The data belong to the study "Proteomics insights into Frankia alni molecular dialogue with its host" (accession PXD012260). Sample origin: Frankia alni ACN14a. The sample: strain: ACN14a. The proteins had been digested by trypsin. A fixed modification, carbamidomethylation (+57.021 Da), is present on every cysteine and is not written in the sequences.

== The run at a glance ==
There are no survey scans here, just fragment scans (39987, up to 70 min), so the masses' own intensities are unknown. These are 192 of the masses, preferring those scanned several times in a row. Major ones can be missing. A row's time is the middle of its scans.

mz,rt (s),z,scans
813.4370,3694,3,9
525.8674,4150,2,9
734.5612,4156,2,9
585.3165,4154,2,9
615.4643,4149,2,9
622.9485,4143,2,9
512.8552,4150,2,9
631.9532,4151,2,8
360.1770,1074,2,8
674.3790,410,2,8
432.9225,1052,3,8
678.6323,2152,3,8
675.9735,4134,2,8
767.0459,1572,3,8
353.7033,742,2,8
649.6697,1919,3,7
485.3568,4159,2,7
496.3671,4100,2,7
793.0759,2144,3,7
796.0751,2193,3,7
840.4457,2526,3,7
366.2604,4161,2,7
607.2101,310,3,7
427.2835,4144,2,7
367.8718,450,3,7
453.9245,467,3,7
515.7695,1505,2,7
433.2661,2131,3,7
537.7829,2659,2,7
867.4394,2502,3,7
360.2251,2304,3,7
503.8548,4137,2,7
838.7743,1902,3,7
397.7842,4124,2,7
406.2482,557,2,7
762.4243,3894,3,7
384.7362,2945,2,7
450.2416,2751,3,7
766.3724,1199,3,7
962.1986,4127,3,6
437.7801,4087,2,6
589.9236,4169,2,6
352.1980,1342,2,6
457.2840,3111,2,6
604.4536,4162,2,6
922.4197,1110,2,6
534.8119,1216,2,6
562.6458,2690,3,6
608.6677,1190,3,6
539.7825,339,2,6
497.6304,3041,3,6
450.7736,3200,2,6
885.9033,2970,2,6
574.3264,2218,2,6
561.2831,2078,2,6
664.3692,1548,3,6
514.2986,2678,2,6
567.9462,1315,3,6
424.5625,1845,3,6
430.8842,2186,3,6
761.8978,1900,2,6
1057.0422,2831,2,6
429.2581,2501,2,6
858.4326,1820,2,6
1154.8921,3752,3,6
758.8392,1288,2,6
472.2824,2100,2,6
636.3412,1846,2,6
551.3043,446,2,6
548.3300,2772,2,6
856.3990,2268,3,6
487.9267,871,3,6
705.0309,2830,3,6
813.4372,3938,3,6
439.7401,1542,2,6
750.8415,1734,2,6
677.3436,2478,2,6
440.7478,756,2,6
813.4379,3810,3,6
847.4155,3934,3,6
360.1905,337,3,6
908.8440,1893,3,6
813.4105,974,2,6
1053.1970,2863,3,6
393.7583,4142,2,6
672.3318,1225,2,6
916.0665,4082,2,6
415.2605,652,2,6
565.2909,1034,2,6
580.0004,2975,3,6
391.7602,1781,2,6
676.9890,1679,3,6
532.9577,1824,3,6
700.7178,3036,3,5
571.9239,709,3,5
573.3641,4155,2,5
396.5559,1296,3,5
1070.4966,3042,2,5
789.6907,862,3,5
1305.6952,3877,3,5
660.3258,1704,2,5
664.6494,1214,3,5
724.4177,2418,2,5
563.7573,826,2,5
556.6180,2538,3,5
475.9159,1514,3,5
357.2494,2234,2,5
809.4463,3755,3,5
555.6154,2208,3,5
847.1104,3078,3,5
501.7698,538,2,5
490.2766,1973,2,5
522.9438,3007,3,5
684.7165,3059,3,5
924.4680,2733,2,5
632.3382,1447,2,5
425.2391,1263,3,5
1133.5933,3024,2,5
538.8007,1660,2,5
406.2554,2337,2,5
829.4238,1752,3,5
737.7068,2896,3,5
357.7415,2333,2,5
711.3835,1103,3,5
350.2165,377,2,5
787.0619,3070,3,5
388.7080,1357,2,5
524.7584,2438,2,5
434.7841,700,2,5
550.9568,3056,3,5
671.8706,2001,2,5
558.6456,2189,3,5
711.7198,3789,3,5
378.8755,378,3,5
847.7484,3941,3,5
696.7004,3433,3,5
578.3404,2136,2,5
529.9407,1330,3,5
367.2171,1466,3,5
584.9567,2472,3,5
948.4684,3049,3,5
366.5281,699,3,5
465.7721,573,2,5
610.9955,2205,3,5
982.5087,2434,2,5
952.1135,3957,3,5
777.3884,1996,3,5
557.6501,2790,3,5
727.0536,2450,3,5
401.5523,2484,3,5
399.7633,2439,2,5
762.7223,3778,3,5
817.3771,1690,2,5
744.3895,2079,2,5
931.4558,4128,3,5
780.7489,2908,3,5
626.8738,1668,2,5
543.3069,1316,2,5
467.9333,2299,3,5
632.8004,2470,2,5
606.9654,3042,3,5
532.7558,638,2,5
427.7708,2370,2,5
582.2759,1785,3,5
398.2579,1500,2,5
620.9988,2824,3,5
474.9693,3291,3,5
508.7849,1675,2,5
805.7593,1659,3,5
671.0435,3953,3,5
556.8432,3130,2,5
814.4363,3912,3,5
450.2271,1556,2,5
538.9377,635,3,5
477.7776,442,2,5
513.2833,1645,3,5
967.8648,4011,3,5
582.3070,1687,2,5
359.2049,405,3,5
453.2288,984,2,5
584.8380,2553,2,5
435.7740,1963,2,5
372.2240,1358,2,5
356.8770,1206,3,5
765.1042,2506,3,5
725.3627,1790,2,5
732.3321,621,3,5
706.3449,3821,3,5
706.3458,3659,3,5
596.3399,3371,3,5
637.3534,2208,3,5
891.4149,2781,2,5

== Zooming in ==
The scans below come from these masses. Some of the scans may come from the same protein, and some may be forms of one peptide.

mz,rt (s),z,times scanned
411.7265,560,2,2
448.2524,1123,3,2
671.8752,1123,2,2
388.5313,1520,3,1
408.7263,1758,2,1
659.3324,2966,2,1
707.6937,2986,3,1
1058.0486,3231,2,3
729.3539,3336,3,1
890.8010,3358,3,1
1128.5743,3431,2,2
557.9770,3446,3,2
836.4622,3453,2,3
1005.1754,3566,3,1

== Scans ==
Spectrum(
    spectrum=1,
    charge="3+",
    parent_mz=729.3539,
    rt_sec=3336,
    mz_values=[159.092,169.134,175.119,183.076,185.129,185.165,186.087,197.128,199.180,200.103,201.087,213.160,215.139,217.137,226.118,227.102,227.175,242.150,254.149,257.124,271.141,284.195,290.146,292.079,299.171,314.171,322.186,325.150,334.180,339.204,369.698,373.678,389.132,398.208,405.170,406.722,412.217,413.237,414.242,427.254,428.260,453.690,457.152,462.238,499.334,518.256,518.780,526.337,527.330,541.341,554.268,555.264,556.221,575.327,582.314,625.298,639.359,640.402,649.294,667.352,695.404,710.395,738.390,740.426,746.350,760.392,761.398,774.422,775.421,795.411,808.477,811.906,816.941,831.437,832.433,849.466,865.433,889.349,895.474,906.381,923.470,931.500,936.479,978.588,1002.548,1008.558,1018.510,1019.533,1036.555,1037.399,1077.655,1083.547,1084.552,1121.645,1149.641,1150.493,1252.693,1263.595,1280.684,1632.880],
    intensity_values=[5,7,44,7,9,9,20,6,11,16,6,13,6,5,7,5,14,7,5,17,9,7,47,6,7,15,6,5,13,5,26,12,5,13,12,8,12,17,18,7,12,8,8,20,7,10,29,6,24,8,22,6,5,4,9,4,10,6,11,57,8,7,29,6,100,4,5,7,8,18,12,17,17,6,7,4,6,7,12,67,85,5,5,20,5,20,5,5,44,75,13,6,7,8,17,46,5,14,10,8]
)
Interpretation: DRGGPALAGQLLMCPMLDDR, probability 0.99
Peak assignments:
* 175.119 = y1
* 185.129 = internal-AL
* 186.087 = internal-GQ
* 199.180 = internal-LL-CO
* 226.118 = internal-GPA
* 227.175 = internal-LL
* 242.150 = internal-QL
* 257.124 = internal-AGQ
* 290.146 = y2
* 292.079 = internal-MC
* 299.171 = internal-GQL
* 325.150 = y5++
* 334.180 = b7++
* 339.204 = internal-GPAL
* 369.698 = b8++
* 373.678 = y6++
* 389.132 = internal-MCP
* 398.208 = b9++
* 405.170 = y3
* 453.690 = y7++
* 462.238 = b10++
* 518.256 = y4
* 518.780 = b11++
* 554.268 = b6
* 575.327 = b12++
* 639.359 = a7
* 649.294 = y5
* 667.352 = b7
* 710.395 = a8
* 738.390 = b8
* 746.350 = y6
* 795.411 = b9
* 889.349 = y7-NH3
* 895.474 = a10
* 906.381 = y7
* 923.470 = b10
* 1008.558 = a11
* 1019.533 = b11-NH3
* 1036.555 = b11
* 1121.645 = a12
* 1149.641 = b12
* 1263.595 = y10
* 1280.684 = b13
Likely also present: AQAATLPEDDVVGLLLAQHAR (3+), giving b2 200.103, b3 271.141, y5 582.314, y7 808.477, y9 978.588, y10 1077.655, y15 1632.880

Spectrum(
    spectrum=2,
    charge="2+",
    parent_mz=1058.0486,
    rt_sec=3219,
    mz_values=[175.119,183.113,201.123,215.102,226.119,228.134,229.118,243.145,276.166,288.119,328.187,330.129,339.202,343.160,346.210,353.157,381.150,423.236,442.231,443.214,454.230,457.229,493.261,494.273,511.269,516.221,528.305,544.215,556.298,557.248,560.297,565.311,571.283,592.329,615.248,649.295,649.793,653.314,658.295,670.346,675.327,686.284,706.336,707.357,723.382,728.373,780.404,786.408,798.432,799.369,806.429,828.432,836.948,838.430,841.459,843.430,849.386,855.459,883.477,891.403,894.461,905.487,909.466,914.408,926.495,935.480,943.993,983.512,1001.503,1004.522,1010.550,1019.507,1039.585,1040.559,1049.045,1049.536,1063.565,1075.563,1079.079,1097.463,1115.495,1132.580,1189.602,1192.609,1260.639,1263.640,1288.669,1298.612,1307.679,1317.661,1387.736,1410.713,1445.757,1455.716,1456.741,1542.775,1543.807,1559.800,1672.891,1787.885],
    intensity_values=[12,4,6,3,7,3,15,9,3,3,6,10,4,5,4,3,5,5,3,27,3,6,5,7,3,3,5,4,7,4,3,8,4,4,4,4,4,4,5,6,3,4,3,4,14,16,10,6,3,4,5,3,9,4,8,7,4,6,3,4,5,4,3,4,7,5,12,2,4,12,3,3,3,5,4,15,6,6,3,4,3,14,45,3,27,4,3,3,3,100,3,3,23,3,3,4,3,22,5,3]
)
Interpretation: IDVDLNKGAGGAYIYAAFTR, probability 0.99
Peak assignments:
* 175.119 = y1
* 201.123 = a2
* 215.102 = internal-DV
* 228.134 = internal-LN
* 229.118 = b2
* 243.145 = internal-NK
* 276.166 = y2
* 328.187 = b3
* 330.129 = internal-DVD
* 343.160 = internal-DLN
* 423.236 = y3
* 442.231 = internal-VDLN
* 443.214 = b4
* 494.273 = y4
* 528.305 = a5
* 556.298 = b5
* 565.311 = y5
* 653.314 = b6-NH3
* 670.346 = b6
* 723.382 = y14++
* 728.373 = y6
* 780.404 = y15++
* 798.432 = b7
* 828.432 = y16-NH3++
* 836.948 = y16++
* 838.430 = b8-NH3
* 841.459 = y7
* 855.459 = b8
* 894.461 = y17++
* 909.466 = b9-NH3
* 926.495 = b9
* 935.480 = y18-NH3++
* 943.993 = y18++
* 983.512 = b10
* 1001.503 = y19++
* 1004.522 = y8
* 1049.045 = parent-H2O++
* 1049.536 = parent-NH3++
* 1075.563 = y9
* 1132.580 = y10
* 1189.602 = y11
* 1260.639 = y12
* 1317.661 = y13
* 1445.757 = y14
* 1542.775 = y15-NH3
* 1559.800 = y15
* 1672.891 = y16

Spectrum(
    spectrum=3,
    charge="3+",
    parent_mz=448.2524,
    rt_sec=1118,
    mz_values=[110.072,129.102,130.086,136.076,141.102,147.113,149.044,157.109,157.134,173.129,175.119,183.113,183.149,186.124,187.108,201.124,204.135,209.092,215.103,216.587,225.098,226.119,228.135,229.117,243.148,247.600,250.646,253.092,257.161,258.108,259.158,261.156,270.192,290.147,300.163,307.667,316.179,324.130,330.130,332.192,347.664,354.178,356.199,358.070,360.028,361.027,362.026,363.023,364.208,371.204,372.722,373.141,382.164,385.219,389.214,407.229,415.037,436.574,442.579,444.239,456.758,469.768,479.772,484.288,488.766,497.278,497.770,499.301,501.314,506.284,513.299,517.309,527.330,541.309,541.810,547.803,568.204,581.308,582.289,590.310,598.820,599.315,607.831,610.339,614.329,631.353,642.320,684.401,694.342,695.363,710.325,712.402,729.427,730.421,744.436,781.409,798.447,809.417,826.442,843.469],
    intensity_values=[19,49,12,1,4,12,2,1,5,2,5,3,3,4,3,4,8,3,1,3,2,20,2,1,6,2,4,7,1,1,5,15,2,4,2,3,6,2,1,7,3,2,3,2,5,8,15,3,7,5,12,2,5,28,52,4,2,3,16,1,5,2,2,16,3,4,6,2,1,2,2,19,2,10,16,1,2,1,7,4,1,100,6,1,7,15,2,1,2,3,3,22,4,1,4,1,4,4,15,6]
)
Interpretation: RIDVDLNKGAGGK, probability 0.99
Peak assignments:
* 129.102 = y1-H2O
* 130.086 = y1-NH3
* 147.113 = y1
* 186.124 = y2-H2O
* 187.108 = y2-NH3
* 201.124 = internal-ID-CO
* 204.135 = y2
* 215.103 = internal-DV
* 228.135 = internal-LN
* 229.117 = internal-ID
* 250.646 = y6-NH3++
* 257.161 = internal-KGA
* 259.158 = y6++
* 261.156 = y3
* 270.192 = b2
* 300.163 = b5++
* 307.667 = y7-NH3++
* 316.179 = y7++
* 330.130 = internal-DVD
* 332.192 = y4
* 364.208 = y8-NH3++
* 371.204 = internal-NKGA
* 372.722 = y8++
* 385.219 = b3
* 389.214 = y5
* 442.579 = parent-NH3+++
* 479.772 = y10++
* 484.288 = b4
* 497.278 = b9-H2O++
* 497.770 = b9-NH3++
* 506.284 = b9++
* 517.309 = y6
* 581.308 = b5-H2O
* 582.289 = b5-NH3
* 590.310 = b12-NH3++
* 598.820 = b12++
* 599.315 = b5
* 614.329 = y7-NH3
* 631.353 = y7
* 684.401 = a6
* 712.402 = b6
* 744.436 = y8
* 798.447 = a7
* 809.417 = b7-NH3
* 826.442 = b7

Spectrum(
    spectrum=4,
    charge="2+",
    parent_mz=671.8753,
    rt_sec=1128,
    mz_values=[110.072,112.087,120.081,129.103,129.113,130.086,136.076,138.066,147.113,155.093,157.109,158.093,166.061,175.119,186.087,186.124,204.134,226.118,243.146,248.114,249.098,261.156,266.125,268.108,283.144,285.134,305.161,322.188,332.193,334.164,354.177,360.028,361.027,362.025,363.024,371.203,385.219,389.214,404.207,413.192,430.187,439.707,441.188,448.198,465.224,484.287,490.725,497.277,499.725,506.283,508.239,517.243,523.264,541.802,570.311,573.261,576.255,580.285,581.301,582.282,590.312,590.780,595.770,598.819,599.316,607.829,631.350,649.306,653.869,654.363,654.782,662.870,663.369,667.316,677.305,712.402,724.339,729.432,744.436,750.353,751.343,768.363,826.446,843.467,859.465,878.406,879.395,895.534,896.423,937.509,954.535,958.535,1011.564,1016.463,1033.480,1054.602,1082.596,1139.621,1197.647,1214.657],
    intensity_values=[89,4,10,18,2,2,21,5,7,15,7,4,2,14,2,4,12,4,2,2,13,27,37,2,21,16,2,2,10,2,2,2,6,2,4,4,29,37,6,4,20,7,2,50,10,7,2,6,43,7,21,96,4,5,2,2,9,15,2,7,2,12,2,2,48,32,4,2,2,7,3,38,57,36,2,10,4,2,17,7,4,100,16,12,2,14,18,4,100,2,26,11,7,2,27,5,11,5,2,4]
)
The same neutral mass as scan 3, in a different charge state and at about the same time. The peaks in common include that scan's b12++, y1, y2, y3, y4, y5, y7 and y8.
Interpretation: RIDVDLNKGAGGK, probability 0.99
Peak assignments:
* 112.087 = imm(R-NH3)
* 129.103 = y1-H2O
* 129.113 = a1
* 130.086 = y1-NH3
* 147.113 = y1
* 186.087 = internal-GAG
* 186.124 = y2-H2O
* 204.134 = y2
* 243.146 = y3-H2O
* 261.156 = y3
* 332.193 = y4
* 371.203 = internal-NKGA
* 385.219 = b3
* 389.214 = y5
* 484.287 = b4
* 497.277 = b9-H2O++
* 506.283 = b9++
* 541.802 = b10++
* 570.311 = b11++
* 581.301 = b5-H2O
* 582.282 = b5-NH3
* 590.312 = b12-NH3++
* 598.819 = b12++
* 599.316 = b5
* 631.350 = y7
* 662.870 = parent-H2O++
* 663.369 = parent-NH3++
* 712.402 = b6
* 744.436 = y8
* 826.446 = b7
* 859.465 = y9
* 937.509 = b8-NH3
* 954.535 = b8
* 958.535 = y10
* 1011.564 = b9
* 1054.602 = a10
* 1082.596 = b10
* 1139.621 = b11
Likely also present: YFHQTSGSNFR (2+), giving y1 175.119, y2 322.188, b3 448.198, y4 523.264, b4 576.255, y5 580.285, y6 667.316, b5 677.305, y7 768.363, y8 896.423, y9 1033.480

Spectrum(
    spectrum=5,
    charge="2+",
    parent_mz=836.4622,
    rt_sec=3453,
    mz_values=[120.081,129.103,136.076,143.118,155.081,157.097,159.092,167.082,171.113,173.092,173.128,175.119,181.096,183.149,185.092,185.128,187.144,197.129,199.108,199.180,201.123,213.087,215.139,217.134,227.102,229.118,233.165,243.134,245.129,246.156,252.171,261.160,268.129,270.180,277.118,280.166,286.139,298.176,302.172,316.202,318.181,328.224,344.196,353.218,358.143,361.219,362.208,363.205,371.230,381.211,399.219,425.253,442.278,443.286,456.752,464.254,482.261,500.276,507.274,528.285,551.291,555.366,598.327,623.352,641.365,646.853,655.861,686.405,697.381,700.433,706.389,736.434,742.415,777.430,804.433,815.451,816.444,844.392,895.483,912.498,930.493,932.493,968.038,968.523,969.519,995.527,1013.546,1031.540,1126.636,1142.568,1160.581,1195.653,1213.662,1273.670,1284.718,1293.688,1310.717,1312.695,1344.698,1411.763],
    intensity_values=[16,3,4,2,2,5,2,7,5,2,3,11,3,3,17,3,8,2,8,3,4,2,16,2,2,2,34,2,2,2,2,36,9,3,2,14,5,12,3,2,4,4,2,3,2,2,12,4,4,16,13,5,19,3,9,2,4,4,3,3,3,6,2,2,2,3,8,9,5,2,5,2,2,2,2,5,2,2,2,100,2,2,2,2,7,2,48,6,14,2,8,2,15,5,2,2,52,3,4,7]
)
Interpretation: FLTPSITPEMLPGLR, probability 0.99
Peak assignments:
* 120.081 = imm(F)
* 143.118 = internal-GL-CO
* 155.081 = internal-PG
* 157.097 = internal-PS-CO
* 167.082 = internal-PS-H2O
* 171.113 = internal-GL
* 173.128 = internal-SI-CO
* 175.119 = y1
* 181.096 = internal-TP-H2O
* 185.092 = internal-PS
* 199.108 = internal-TP
* 201.123 = internal-SI
* 227.102 = internal-PE
* 233.165 = a2
* 261.160 = b2
* 268.129 = internal-TPS-H2O
* 280.166 = internal-PSI-H2O
* 286.139 = internal-TPS
* 298.176 = internal-PSI
* 302.172 = internal-SIT
* 344.196 = b3-H2O
* 358.143 = internal-PEM
* 362.208 = b3
* 399.219 = y7-H2O++
* 425.253 = y4-NH3
* 442.278 = y4
* 456.752 = y8++
* 507.274 = y9++
* 528.285 = b5-H2O
* 555.366 = y5
* 598.327 = y11-H2O++
* 641.365 = b6-H2O
* 646.853 = y12-H2O++
* 655.861 = y12++
* 686.405 = y6
* 697.381 = y13-H2O++
* 706.389 = y13++
* 742.415 = b7-H2O
* 815.451 = y7
* 912.498 = y8
* 995.527 = y9-H2O
* 1013.546 = y9
* 1126.636 = y10
* 1195.653 = y11-H2O
* 1213.662 = y11
* 1293.688 = y12-NH3
* 1310.717 = y12
* 1411.763 = y13
Likely also present: TLLAIETDDLELVAR (2+), giving b2 215.139, y2 246.156, b3 328.224, y6 700.433, y8 930.493, y9 1031.540, y10 1160.581, y11 1273.670, y12 1344.698

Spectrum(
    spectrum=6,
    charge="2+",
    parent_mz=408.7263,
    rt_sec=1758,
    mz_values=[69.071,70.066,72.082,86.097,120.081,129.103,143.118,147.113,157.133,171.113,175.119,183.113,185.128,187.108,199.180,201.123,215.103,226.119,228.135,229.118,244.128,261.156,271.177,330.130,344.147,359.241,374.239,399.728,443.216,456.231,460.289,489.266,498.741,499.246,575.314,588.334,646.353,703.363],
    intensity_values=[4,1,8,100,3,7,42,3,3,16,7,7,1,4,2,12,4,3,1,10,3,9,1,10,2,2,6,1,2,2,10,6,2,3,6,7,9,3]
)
Compared with scan 2, this peptide measures about 1298.64 Da lighter. Recurring here: scan 2's b2 and b4. Moved by the same mass: that scan's y14 to 147.113 (y1 here), y15 to 261.156 (y2 here), y16 to 374.239 (y3 here).
Interpretation: IDVDLNK, probability 0.99
Peak assignments:
* 72.082 = imm(V)
* 86.097 = imm(L/I)
* 129.103 = y1-H2O
* 147.113 = y1
* 187.108 = internal-DV-CO
* 201.123 = a2
* 215.103 = internal-DV
* 228.135 = internal-LN
* 229.118 = b2
* 244.128 = y2-NH3
* 261.156 = y2
* 330.130 = internal-DVD
* 374.239 = y3
* 443.216 = b4
* 489.266 = y4
* 588.334 = y5
* 703.363 = y6

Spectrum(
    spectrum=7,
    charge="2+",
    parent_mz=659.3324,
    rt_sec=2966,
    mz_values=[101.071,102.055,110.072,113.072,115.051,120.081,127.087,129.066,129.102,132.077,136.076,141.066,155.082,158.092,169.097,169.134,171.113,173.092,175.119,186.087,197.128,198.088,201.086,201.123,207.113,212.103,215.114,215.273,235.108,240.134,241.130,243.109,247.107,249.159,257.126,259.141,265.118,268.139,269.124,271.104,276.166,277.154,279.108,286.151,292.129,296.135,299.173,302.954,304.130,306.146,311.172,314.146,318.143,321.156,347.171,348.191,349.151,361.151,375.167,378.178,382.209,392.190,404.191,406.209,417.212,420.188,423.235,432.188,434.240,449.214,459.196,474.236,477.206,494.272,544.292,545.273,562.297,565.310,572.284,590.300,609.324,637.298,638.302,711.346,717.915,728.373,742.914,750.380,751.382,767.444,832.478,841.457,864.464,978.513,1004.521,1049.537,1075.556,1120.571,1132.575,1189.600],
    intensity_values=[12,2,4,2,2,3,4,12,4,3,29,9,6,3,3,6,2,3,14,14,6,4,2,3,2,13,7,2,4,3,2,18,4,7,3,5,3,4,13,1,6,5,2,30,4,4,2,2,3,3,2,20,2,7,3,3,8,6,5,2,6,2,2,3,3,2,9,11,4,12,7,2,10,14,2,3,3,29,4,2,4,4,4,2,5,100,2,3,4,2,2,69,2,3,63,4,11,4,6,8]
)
Relative to scan 2, the neutral mass is about 797.43 Da lighter. Shared peaks include that scan's y4, y5, y6, y7, y8, y9, y10 and y11. Moved by the same mass: that scan's b9 to 129.066 (b2 here).
Interpretation: GAGGAYIYAAFTR, probability 0.99
Peak assignments:
* 101.071 = a2
* 115.051 = internal-GG
* 120.081 = imm(F)
* 129.066 = b2
* 136.076 = imm(Y)
* 158.092 = a3
* 175.119 = y1
* 186.087 = b3
* 207.113 = internal-AY-CO
* 215.114 = a4
* 235.108 = internal-AY
* 243.109 = b4
* 249.159 = internal-YI-CO
* 257.126 = internal-AGGA
* 259.141 = y2-NH3
* 276.166 = y2
* 277.154 = internal-YI
* 286.151 = a5
* 292.129 = internal-GAY
* 296.135 = b5-H2O
* 306.146 = internal-YAA
* 314.146 = b5
* 348.191 = internal-AYI
* 349.151 = internal-GGAY
* 406.209 = y3-NH3
* 423.235 = y3
* 449.214 = a6
* 459.196 = b6-H2O
* 477.206 = b6
* 494.272 = y4
* 562.297 = a7
* 565.310 = y5
* 572.284 = b7-H2O
* 590.300 = b7
* 711.346 = y6-NH3
* 728.373 = y6
* 841.457 = y7
* 1004.521 = y8
* 1075.556 = y9
* 1132.575 = y10
* 1189.600 = y11

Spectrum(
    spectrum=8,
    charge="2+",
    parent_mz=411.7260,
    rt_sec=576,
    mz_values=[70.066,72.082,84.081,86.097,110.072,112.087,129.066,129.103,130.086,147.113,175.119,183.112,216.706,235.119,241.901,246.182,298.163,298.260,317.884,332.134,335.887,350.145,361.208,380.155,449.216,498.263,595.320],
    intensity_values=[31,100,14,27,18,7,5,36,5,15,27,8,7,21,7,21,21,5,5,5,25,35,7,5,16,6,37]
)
Interpretation: AGVPHDVK, probability 0.99
Peak assignments:
* 70.066 = imm(P)
* 72.082 = imm(V)
* 84.081 = imm(K-NH3)
* 110.072 = imm(H)
* 129.066 = b2
* 129.103 = y1-H2O
* 130.086 = y1-NH3
* 147.113 = y1
* 235.119 = internal-PH
* 246.182 = y2
* 298.163 = y5++
* 350.145 = internal-PHD
* 361.208 = y3
* 449.216 = internal-VPHD
* 498.263 = y4
* 595.320 = y5

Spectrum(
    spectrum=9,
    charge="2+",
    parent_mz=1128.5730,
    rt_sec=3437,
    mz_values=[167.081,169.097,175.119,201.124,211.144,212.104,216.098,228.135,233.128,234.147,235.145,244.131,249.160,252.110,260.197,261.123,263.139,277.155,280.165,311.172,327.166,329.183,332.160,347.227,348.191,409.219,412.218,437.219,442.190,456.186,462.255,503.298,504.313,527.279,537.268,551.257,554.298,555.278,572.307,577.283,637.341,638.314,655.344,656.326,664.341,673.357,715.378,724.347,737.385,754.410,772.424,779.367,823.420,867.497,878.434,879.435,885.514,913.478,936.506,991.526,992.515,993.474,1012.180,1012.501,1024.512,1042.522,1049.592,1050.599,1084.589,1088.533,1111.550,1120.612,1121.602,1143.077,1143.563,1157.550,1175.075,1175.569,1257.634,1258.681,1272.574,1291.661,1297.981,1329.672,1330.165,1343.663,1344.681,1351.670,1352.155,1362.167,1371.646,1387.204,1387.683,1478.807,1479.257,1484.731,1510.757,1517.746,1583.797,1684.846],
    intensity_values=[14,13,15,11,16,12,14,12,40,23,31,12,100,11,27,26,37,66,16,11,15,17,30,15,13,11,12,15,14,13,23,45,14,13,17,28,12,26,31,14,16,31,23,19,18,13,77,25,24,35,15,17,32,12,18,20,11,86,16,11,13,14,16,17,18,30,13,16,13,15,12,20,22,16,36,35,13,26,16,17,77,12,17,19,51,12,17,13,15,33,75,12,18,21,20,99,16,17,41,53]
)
Interpretation: SGVTNLTVLVDDEPTPDGWIK, probability 0.99
Peak assignments:
* 244.131 = b3
* 260.197 = y2
* 311.172 = internal-TNL-H2O
* 327.166 = b4-H2O
* 329.183 = internal-TNL
* 442.190 = b5-NH3
* 456.186 = internal-PDGW
* 503.298 = y4
* 554.298 = b6-H2O
* 555.278 = b6-NH3
* 572.307 = b6
* 655.344 = b7-H2O
* 656.326 = b7-NH3
* 673.357 = b7
* 715.378 = y6
* 754.410 = b8-H2O
* 772.424 = b8
* 867.497 = b9-H2O
* 885.514 = b9
* 913.478 = y8
* 1024.512 = y9-H2O
* 1042.522 = y9
* 1157.550 = y10
* 1272.574 = y11
* 1343.663 = b13
* 1371.646 = y12
* 1484.731 = y13
* 1583.797 = y14
* 1684.846 = y15

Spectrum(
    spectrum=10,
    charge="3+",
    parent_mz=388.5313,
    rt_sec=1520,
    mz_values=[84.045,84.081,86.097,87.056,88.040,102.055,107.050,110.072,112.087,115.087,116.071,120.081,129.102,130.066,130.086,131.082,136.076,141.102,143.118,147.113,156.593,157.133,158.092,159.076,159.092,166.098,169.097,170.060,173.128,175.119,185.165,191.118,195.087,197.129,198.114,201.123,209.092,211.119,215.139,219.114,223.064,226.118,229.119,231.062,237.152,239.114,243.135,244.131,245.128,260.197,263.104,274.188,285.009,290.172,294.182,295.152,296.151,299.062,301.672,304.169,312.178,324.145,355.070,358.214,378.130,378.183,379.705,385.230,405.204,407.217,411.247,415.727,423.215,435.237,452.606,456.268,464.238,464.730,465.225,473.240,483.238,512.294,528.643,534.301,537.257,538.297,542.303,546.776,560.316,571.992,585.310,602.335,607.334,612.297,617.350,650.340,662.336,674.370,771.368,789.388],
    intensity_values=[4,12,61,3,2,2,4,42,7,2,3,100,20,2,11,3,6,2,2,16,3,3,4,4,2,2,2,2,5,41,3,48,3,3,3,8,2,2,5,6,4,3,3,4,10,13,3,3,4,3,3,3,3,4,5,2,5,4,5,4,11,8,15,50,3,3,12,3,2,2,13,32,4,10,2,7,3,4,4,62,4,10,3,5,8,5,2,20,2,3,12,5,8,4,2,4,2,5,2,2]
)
Interpretation: AFDDIEAARR, probability 0.99
Peak assignments:
* 84.045 = imm(E-H2O)
* 86.097 = imm(L/I)
* 88.040 = imm(D)
* 102.055 = imm(E)
* 112.087 = imm(R-NH3)
* 120.081 = imm(F)
* 158.092 = y1-NH3
* 175.119 = y1
* 191.118 = a2
* 201.123 = internal-DI-CO
* 215.139 = internal-IE-CO
* 219.114 = b2
* 229.119 = internal-DI
* 231.062 = internal-DD
* 237.152 = y4++
* 243.135 = internal-IE
* 263.104 = internal-FD
* 301.672 = y5++
* 358.214 = y6++
* 378.130 = internal-FDD
* 385.230 = y3-NH3
* 407.217 = y7-NH3++
* 415.727 = y7++
* 456.268 = y4-NH3
* 464.238 = y8-H2O++
* 464.730 = y8-NH3++
* 473.240 = y8++
* 546.776 = y9++
* 585.310 = y5-NH3
* 602.335 = y5

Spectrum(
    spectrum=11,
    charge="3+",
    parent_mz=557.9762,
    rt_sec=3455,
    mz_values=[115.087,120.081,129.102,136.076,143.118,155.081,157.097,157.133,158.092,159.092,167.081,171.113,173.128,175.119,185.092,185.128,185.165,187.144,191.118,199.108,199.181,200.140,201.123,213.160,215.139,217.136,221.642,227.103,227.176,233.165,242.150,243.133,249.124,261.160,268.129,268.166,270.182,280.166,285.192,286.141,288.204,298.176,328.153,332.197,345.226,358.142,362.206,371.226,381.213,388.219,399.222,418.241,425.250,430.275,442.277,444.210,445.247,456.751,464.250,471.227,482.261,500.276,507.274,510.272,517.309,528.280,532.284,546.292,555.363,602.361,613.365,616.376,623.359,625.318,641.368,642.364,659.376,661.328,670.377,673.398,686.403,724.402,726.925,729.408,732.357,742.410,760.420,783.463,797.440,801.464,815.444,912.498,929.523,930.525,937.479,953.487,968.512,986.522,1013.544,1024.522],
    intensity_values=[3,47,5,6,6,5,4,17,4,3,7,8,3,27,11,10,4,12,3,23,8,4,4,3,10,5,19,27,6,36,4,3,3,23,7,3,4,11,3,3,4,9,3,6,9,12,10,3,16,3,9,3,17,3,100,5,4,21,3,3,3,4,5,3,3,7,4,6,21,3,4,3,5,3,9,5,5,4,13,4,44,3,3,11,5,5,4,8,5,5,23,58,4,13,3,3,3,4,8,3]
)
Same neutral mass as scan 5, in a different charge state and at about the same time. Shared peaks include that scan's y4, y5, y6, y7, y8, y8++, y9 and y9++.
Interpretation: FLTPSITPEMLPGLR, probability 0.99
Peak assignments:
* 120.081 = imm(F)
* 143.118 = internal-GL-CO
* 155.081 = internal-PG
* 157.097 = internal-PS-CO
* 158.092 = y1-NH3
* 167.081 = internal-PS-H2O
* 171.113 = internal-GL
* 173.128 = internal-SI-CO
* 175.119 = y1
* 185.092 = internal-PS
* 187.144 = internal-LT-CO
* 199.108 = internal-TP
* 201.123 = internal-SI
* 215.139 = internal-LT
* 221.642 = y4++
* 227.103 = internal-PE
* 233.165 = a2
* 261.160 = b2
* 268.129 = internal-TPS-H2O
* 268.166 = internal-LPG
* 280.166 = internal-PSI-H2O
* 286.141 = internal-TPS
* 288.204 = y2
* 298.176 = internal-PSI
* 328.153 = internal-TPE
* 345.226 = y3
* 358.142 = internal-PEM
* 362.206 = b3
* 399.222 = y7-H2O++
* 425.250 = y4-NH3
* 442.277 = y4
* 456.751 = y8++
* 471.227 = internal-PEML
* 507.274 = y9++
* 528.280 = b5-H2O
* 546.292 = b5
* 555.363 = y5
* 625.318 = internal-PSITPE
* 641.368 = b6-H2O
* 659.376 = b6
* 686.403 = y6
* 742.410 = b7-H2O
* 760.420 = b7
* 797.440 = y7-H2O
* 815.444 = y7
* 912.498 = y8
* 968.512 = b9-H2O
* 986.522 = b9
* 1013.544 = y9

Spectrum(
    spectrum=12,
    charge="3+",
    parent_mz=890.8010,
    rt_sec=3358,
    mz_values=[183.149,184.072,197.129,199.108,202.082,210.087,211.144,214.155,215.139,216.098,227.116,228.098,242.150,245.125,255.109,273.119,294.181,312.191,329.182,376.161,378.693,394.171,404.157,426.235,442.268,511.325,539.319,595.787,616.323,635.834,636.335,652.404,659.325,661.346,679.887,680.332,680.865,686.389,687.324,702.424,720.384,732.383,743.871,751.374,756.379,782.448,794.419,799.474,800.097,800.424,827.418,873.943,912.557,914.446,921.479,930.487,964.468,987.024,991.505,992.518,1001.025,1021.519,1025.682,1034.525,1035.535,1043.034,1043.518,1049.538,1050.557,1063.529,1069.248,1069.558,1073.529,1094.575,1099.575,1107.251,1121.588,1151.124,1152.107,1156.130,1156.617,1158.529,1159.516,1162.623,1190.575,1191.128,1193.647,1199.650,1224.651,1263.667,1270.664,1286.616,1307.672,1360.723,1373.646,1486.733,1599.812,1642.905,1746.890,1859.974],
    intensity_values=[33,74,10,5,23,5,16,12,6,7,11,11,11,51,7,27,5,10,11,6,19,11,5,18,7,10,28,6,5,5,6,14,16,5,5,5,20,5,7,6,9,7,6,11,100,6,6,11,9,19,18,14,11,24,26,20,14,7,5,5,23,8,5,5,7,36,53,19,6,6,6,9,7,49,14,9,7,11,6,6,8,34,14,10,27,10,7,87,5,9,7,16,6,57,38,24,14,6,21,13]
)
Interpretation: GSGAPITNIIFLLSKDESAPPSYHR, probability 0.99
Peak assignments:
* 183.149 = internal-PI-CO
* 184.072 = b3-H2O
* 197.129 = internal-IT-H2O
* 202.082 = b3
* 211.144 = internal-PI
* 215.139 = internal-IT
* 216.098 = internal-TN
* 245.125 = a4
* 255.109 = b4-H2O
* 273.119 = b4
* 294.181 = internal-PIT-H2O
* 312.191 = internal-PIT
* 329.182 = internal-ITN
* 378.693 = y6++
* 426.235 = internal-PITN
* 442.268 = internal-ITNI
* 539.319 = internal-PITNI
* 652.404 = internal-PITNII
* 659.325 = y5
* 680.332 = b8-H2O
* 687.324 = y12++
* 743.871 = y13++
* 756.379 = y6
* 827.418 = y7
* 873.943 = y15++
* 914.446 = y8
* 921.479 = y16-H2O++
* 930.487 = y16++
* 987.024 = y17++
* 1035.535 = y18-NH3++
* 1094.575 = y19++
* 1151.124 = y20++
* 1158.529 = y10
* 1191.128 = y21-NH3++
* 1199.650 = y21++
* 1263.667 = y23++
* 1286.616 = y11
* 1373.646 = y12
* 1486.733 = y13
* 1599.812 = y14
* 1746.890 = y15
* 1859.974 = y16

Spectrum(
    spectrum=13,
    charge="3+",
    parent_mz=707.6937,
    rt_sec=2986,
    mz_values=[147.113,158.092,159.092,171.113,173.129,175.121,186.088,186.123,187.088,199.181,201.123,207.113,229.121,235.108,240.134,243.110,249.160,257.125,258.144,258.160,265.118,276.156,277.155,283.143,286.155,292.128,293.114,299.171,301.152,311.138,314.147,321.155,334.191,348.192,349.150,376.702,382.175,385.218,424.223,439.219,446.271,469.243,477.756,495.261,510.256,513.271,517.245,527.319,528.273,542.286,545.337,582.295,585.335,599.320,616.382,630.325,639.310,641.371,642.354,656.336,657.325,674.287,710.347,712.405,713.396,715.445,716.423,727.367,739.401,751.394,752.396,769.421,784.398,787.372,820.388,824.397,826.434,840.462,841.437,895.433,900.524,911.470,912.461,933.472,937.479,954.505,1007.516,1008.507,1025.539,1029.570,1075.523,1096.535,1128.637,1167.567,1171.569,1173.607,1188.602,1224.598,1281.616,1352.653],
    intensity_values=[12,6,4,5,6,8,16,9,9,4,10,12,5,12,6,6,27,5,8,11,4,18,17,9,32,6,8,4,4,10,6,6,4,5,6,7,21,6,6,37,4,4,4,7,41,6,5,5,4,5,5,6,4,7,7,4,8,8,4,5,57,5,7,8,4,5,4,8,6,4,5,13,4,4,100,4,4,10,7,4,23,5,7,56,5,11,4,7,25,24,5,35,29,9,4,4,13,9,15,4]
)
Interpretation: IGKDLNAGAGGAYLYFAYEK, probability 0.99
Peak assignments:
* 147.113 = y1
* 158.092 = internal-NA-CO
* 171.113 = b2
* 186.088 = internal-NA
* 186.123 = internal-GK
* 207.113 = internal-AY-CO
* 235.108 = internal-AY
* 243.110 = internal-NAG
* 249.160 = internal-YL-CO
* 257.125 = internal-AGAG
* 258.144 = y2-H2O
* 265.118 = internal-YE-CO
* 276.156 = y2
* 277.155 = internal-YL
* 283.143 = internal-YF-CO
* 292.128 = internal-GAY
* 293.114 = internal-YE
* 299.171 = internal-LNA
* 301.152 = internal-GKD
* 311.138 = internal-YF
* 314.147 = internal-NAGA
* 348.192 = b7-NH3++
* 349.150 = internal-GGAY
* 376.702 = b8-NH3++
* 382.175 = internal-YFA
* 385.218 = b8++
* 424.223 = internal-LYF
* 439.219 = y3
* 469.243 = b11-NH3++
* 477.756 = b11++
* 495.261 = internal-LYFA
* 510.256 = y4
* 513.271 = b12++
* 527.319 = b5
* 639.310 = y5-H2O
* 657.325 = y5
* 712.405 = b7
* 752.396 = b8-NH3
* 769.421 = b8
* 820.388 = y6
* 840.462 = b9
* 933.472 = y7
* 937.479 = b11-NH3
* 954.505 = b11
* 1008.507 = b12-NH3
* 1025.539 = b12
* 1096.535 = y8
* 1167.567 = y9
* 1171.569 = b13-NH3
* 1188.602 = b13
* 1224.598 = y10
* 1281.616 = y11
* 1352.653 = y12

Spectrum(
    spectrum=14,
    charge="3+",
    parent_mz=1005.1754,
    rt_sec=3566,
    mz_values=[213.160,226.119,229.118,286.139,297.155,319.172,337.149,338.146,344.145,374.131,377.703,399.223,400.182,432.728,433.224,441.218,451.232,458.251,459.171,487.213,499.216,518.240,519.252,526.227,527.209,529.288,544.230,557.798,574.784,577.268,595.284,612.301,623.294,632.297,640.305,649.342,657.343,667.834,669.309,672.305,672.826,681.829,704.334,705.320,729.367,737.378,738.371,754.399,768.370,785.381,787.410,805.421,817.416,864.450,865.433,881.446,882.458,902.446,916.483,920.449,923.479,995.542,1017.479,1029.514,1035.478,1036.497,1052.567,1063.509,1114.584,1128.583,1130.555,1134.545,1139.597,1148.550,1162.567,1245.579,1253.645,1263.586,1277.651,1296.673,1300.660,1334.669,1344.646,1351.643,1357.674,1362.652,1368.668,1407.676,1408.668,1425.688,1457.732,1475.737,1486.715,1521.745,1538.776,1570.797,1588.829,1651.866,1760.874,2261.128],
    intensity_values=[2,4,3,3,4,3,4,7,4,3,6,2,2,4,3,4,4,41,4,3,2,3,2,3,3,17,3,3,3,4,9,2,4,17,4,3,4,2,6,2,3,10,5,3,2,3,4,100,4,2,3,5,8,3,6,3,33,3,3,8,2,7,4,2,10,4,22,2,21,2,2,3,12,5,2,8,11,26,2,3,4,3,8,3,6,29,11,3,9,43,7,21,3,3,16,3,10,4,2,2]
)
Interpretation: EAHLGSPIDDLDVILGDNSGIQPQAPWR, probability 0.99
Peak assignments:
* 213.160 = internal-VI
* 226.119 = b4++
* 229.118 = internal-ID
* 286.139 = internal-LGD
* 297.155 = internal-PQA
* 338.146 = b3
* 344.145 = internal-IDD
* 374.131 = internal-GDNS
* 377.703 = y6++
* 399.223 = internal-ILGD
* 400.182 = internal-LGDN
* 433.224 = b4-H2O
* 451.232 = b4
* 458.251 = y3
* 459.171 = internal-DDLD
* 518.240 = b10++
* 529.288 = y4
* 574.784 = b11++
* 577.268 = b6-H2O
* 595.284 = b6
* 623.294 = b12-H2O++
* 632.297 = b12++
* 657.343 = y5
* 669.309 = internal-PIDDLD
* 672.826 = b13-H2O++
* 681.829 = b13++
* 729.367 = b14-H2O++
* 737.378 = y6-NH3
* 738.371 = b14++
* 754.399 = y6
* 787.410 = b8-H2O
* 805.421 = b8
* 865.433 = y7-NH3
* 882.458 = y7
* 902.446 = b9-H2O
* 920.449 = b9
* 995.542 = y8
* 1035.478 = b10
* 1052.567 = y9
* 1130.555 = b22++
* 1139.597 = y10
* 1148.550 = b11
* 1245.579 = b12-H2O
* 1253.645 = y11
* 1263.586 = b12
* 1344.646 = b13-H2O
* 1351.643 = y12-NH3
* 1362.652 = b13
* 1368.668 = y12
* 1407.676 = y13-H2O
* 1408.668 = y13-NH3
* 1425.688 = y13
* 1457.732 = b14-H2O
* 1475.737 = b14
* 1521.745 = y14-NH3
* 1538.776 = y14
* 1570.797 = b15-H2O
* 1588.829 = b15
* 1651.866 = y15
* 1760.874 = b17
Likely also present: AVGIDLGTTNSVVSVLEGGEPTVIANAEGSR (3+), giving y3 319.172, y5 519.252, y7 704.334, y8 817.416, y9 916.483, y11 1114.584, b12 1128.583, y14 1357.674, y15 1486.715

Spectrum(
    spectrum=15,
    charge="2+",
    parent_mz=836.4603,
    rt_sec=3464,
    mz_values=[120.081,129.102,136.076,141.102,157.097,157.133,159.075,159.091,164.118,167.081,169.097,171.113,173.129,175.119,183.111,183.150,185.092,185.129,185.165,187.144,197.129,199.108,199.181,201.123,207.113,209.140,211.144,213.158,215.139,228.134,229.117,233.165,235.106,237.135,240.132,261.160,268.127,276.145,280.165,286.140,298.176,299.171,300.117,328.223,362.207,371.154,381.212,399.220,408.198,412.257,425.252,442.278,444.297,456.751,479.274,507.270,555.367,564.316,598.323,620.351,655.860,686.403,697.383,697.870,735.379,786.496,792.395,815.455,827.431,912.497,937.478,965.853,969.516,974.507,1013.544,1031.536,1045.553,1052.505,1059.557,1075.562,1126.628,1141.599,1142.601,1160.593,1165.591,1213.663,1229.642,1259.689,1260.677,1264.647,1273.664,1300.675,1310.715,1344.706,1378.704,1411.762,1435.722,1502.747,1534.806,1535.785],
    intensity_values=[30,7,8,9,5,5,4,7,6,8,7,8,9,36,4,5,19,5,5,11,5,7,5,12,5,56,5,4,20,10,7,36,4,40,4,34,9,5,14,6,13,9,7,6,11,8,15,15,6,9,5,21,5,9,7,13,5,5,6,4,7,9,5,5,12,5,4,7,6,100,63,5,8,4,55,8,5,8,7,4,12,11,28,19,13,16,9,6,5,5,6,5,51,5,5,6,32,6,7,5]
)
The same neutral mass as scan 11, in a different charge state and at about the same time. Recurring here: that scan's b3, y1, y4, y5, y6, y8, y8++ and y9.
Interpretation: FLTPSITPEMLPGLR, probability 0.99
Peak assignments:
* 120.081 = imm(F)
* 175.119 = y1
* 233.165 = a2
* 261.160 = b2
* 268.127 = internal-TPS-H2O
* 280.165 = internal-PSI-H2O
* 286.140 = internal-TPS
* 298.176 = internal-PSI
* 362.207 = b3
* 399.220 = y7-H2O++
* 425.252 = y4-NH3
* 442.278 = y4
* 456.751 = y8++
* 555.367 = y5
* 598.323 = y11-H2O++
* 655.860 = y12++
* 686.403 = y6
* 697.383 = y13-H2O++
* 697.870 = y13-NH3++
* 912.497 = y8
* 1013.544 = y9
* 1126.628 = y10
* 1213.663 = y11
* 1310.715 = y12
* 1411.762 = y13
Likely also present: TLLAIETDDLELVAR (2+), giving b2 215.139, b3 328.223, y9 1031.536, y11 1273.664, y12 1344.706

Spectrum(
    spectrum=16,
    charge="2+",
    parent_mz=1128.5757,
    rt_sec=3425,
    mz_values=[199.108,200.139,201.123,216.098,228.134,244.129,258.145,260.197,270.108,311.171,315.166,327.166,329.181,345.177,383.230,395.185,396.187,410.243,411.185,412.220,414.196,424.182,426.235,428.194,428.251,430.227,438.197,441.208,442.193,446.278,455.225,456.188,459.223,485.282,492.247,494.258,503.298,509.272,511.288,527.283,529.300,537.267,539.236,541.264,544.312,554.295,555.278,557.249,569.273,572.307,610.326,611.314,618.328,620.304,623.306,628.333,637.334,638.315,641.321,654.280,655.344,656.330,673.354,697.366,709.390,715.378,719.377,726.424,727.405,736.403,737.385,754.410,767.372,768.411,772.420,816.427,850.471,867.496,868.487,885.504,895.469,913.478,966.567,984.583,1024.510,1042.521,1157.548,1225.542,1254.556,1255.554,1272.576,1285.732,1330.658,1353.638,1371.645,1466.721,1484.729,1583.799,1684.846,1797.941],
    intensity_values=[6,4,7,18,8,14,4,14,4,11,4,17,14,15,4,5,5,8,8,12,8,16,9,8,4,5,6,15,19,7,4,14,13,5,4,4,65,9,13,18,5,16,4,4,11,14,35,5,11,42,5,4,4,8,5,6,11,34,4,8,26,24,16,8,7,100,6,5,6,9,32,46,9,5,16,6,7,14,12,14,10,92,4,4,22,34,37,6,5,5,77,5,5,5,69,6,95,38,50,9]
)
The same precursor as scan 9 and at about the same time. Shared peaks include that scan's y8, y9, y10, y11, y12, y13, y14 and y15.
Interpretation: SGVTNLTVLVDDEPTPDGWIK, probability 0.99
Peak assignments:
* 199.108 = internal-PT
* 200.139 = internal-NL-CO
* 201.123 = internal-VT
* 216.098 = internal-TN
* 228.134 = internal-NL
* 244.129 = b3
* 258.145 = internal-GVT
* 260.197 = y2
* 270.108 = internal-PDG
* 311.171 = internal-TNL-H2O
* 315.166 = internal-VTN
* 327.166 = b4-H2O
* 329.181 = internal-TNL
* 345.177 = b4
* 411.185 = internal-PTPD
* 428.251 = internal-VTNL
* 430.227 = internal-TNLT
* 441.208 = b5-H2O
* 442.193 = b5-NH3
* 446.278 = y3
* 456.188 = internal-PDGW
* 459.223 = b5
* 503.298 = y4
* 544.312 = a6
* 554.295 = b6-H2O
* 555.278 = b6-NH3
* 569.273 = internal-PDGWI
* 572.307 = b6
* 618.328 = y5
* 655.344 = b7-H2O
* 656.330 = b7-NH3
* 673.354 = b7
* 697.366 = y6-H2O
* 715.378 = y6
* 754.410 = b8-H2O
* 772.420 = b8
* 816.427 = y7
* 867.496 = b9-H2O
* 868.487 = b9-NH3
* 885.504 = b9
* 895.469 = y8-H2O
* 913.478 = y8
* 966.567 = b10-H2O
* 984.583 = b10
* 1024.510 = y9-H2O
* 1042.521 = y9
* 1157.548 = y10
* 1254.556 = y11-H2O
* 1255.554 = y11-NH3
* 1272.576 = y11
* 1353.638 = y12-H2O
* 1371.645 = y12
* 1466.721 = y13-H2O
* 1484.729 = y13
* 1583.799 = y14
* 1684.846 = y15
* 1797.941 = y16

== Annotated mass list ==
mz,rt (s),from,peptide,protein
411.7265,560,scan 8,AGVPHDVK,Carboxymethylenebutenolidase (Dienelactone hydrolase) (DLH) (Q0RG61)
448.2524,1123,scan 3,RIDVDLNKGAGGK,MABP domain-containing protein (Q0RTL0)
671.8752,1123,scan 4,RIDVDLNKGAGGK,MABP domain-containing protein (Q0RTL0)
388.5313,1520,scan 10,AFDDIEAARR,Carboxymethylenebutenolidase (Dienelactone hydrolase) (DLH) (Q0RG61)
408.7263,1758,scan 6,IDVDLNK,MABP domain-containing protein (Q0RTL0)
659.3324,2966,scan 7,GAGGAYIYAAFTR,MABP domain-containing protein (Q0RTL0)
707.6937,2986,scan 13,IGKDLNAGAGGAYLYFAYEK,MABP domain-containing protein (Q0RTL0)
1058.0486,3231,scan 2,IDVDLNKGAGGAYIYAAFTR,MABP domain-containing protein (Q0RTL0)
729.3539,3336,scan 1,DRGGPALAGQLLMCPMLDDR,Esterase (Q0RMX9)
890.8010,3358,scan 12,GSGAPITNIIFLLSKDESAPPSYHR,MABP domain-containing protein (Q0RTL0)
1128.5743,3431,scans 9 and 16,SGVTNLTVLVDDEPTPDGWIK,MABP domain-containing protein (Q0RTL0)
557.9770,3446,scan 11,FLTPSITPEMLPGLR,Esterase (Q0RMX9)
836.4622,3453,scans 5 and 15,FLTPSITPEMLPGLR,Esterase (Q0RMX9)
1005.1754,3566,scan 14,EAHLGSPIDDLDVILGDNSGIQPQAPWR,MABP domain-containing protein (Q0RTL0)

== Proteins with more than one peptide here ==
- Scans 1, 5, 11 and 15: 2 peptides of Esterase (FRAAL2468, Q0RMX9). These scans cover residues 41-55 and 201-220 of its 343 residues.
- Scans 2, 3, 4, 6, 7, 9, 12, 13, 14 and 16: 8 peptides of MABP domain-containing protein (FRAAL0413, Q0RTL0). These scans cover residues 2-128 of its 137 residues.
- Scans 8 and 10: 2 peptides of Carboxymethylenebutenolidase (Dienelactone hydrolase) (DLH) (FRAAL4887, Q0RG61). These scans cover residues 108-117 and 198-205 of its 262 residues.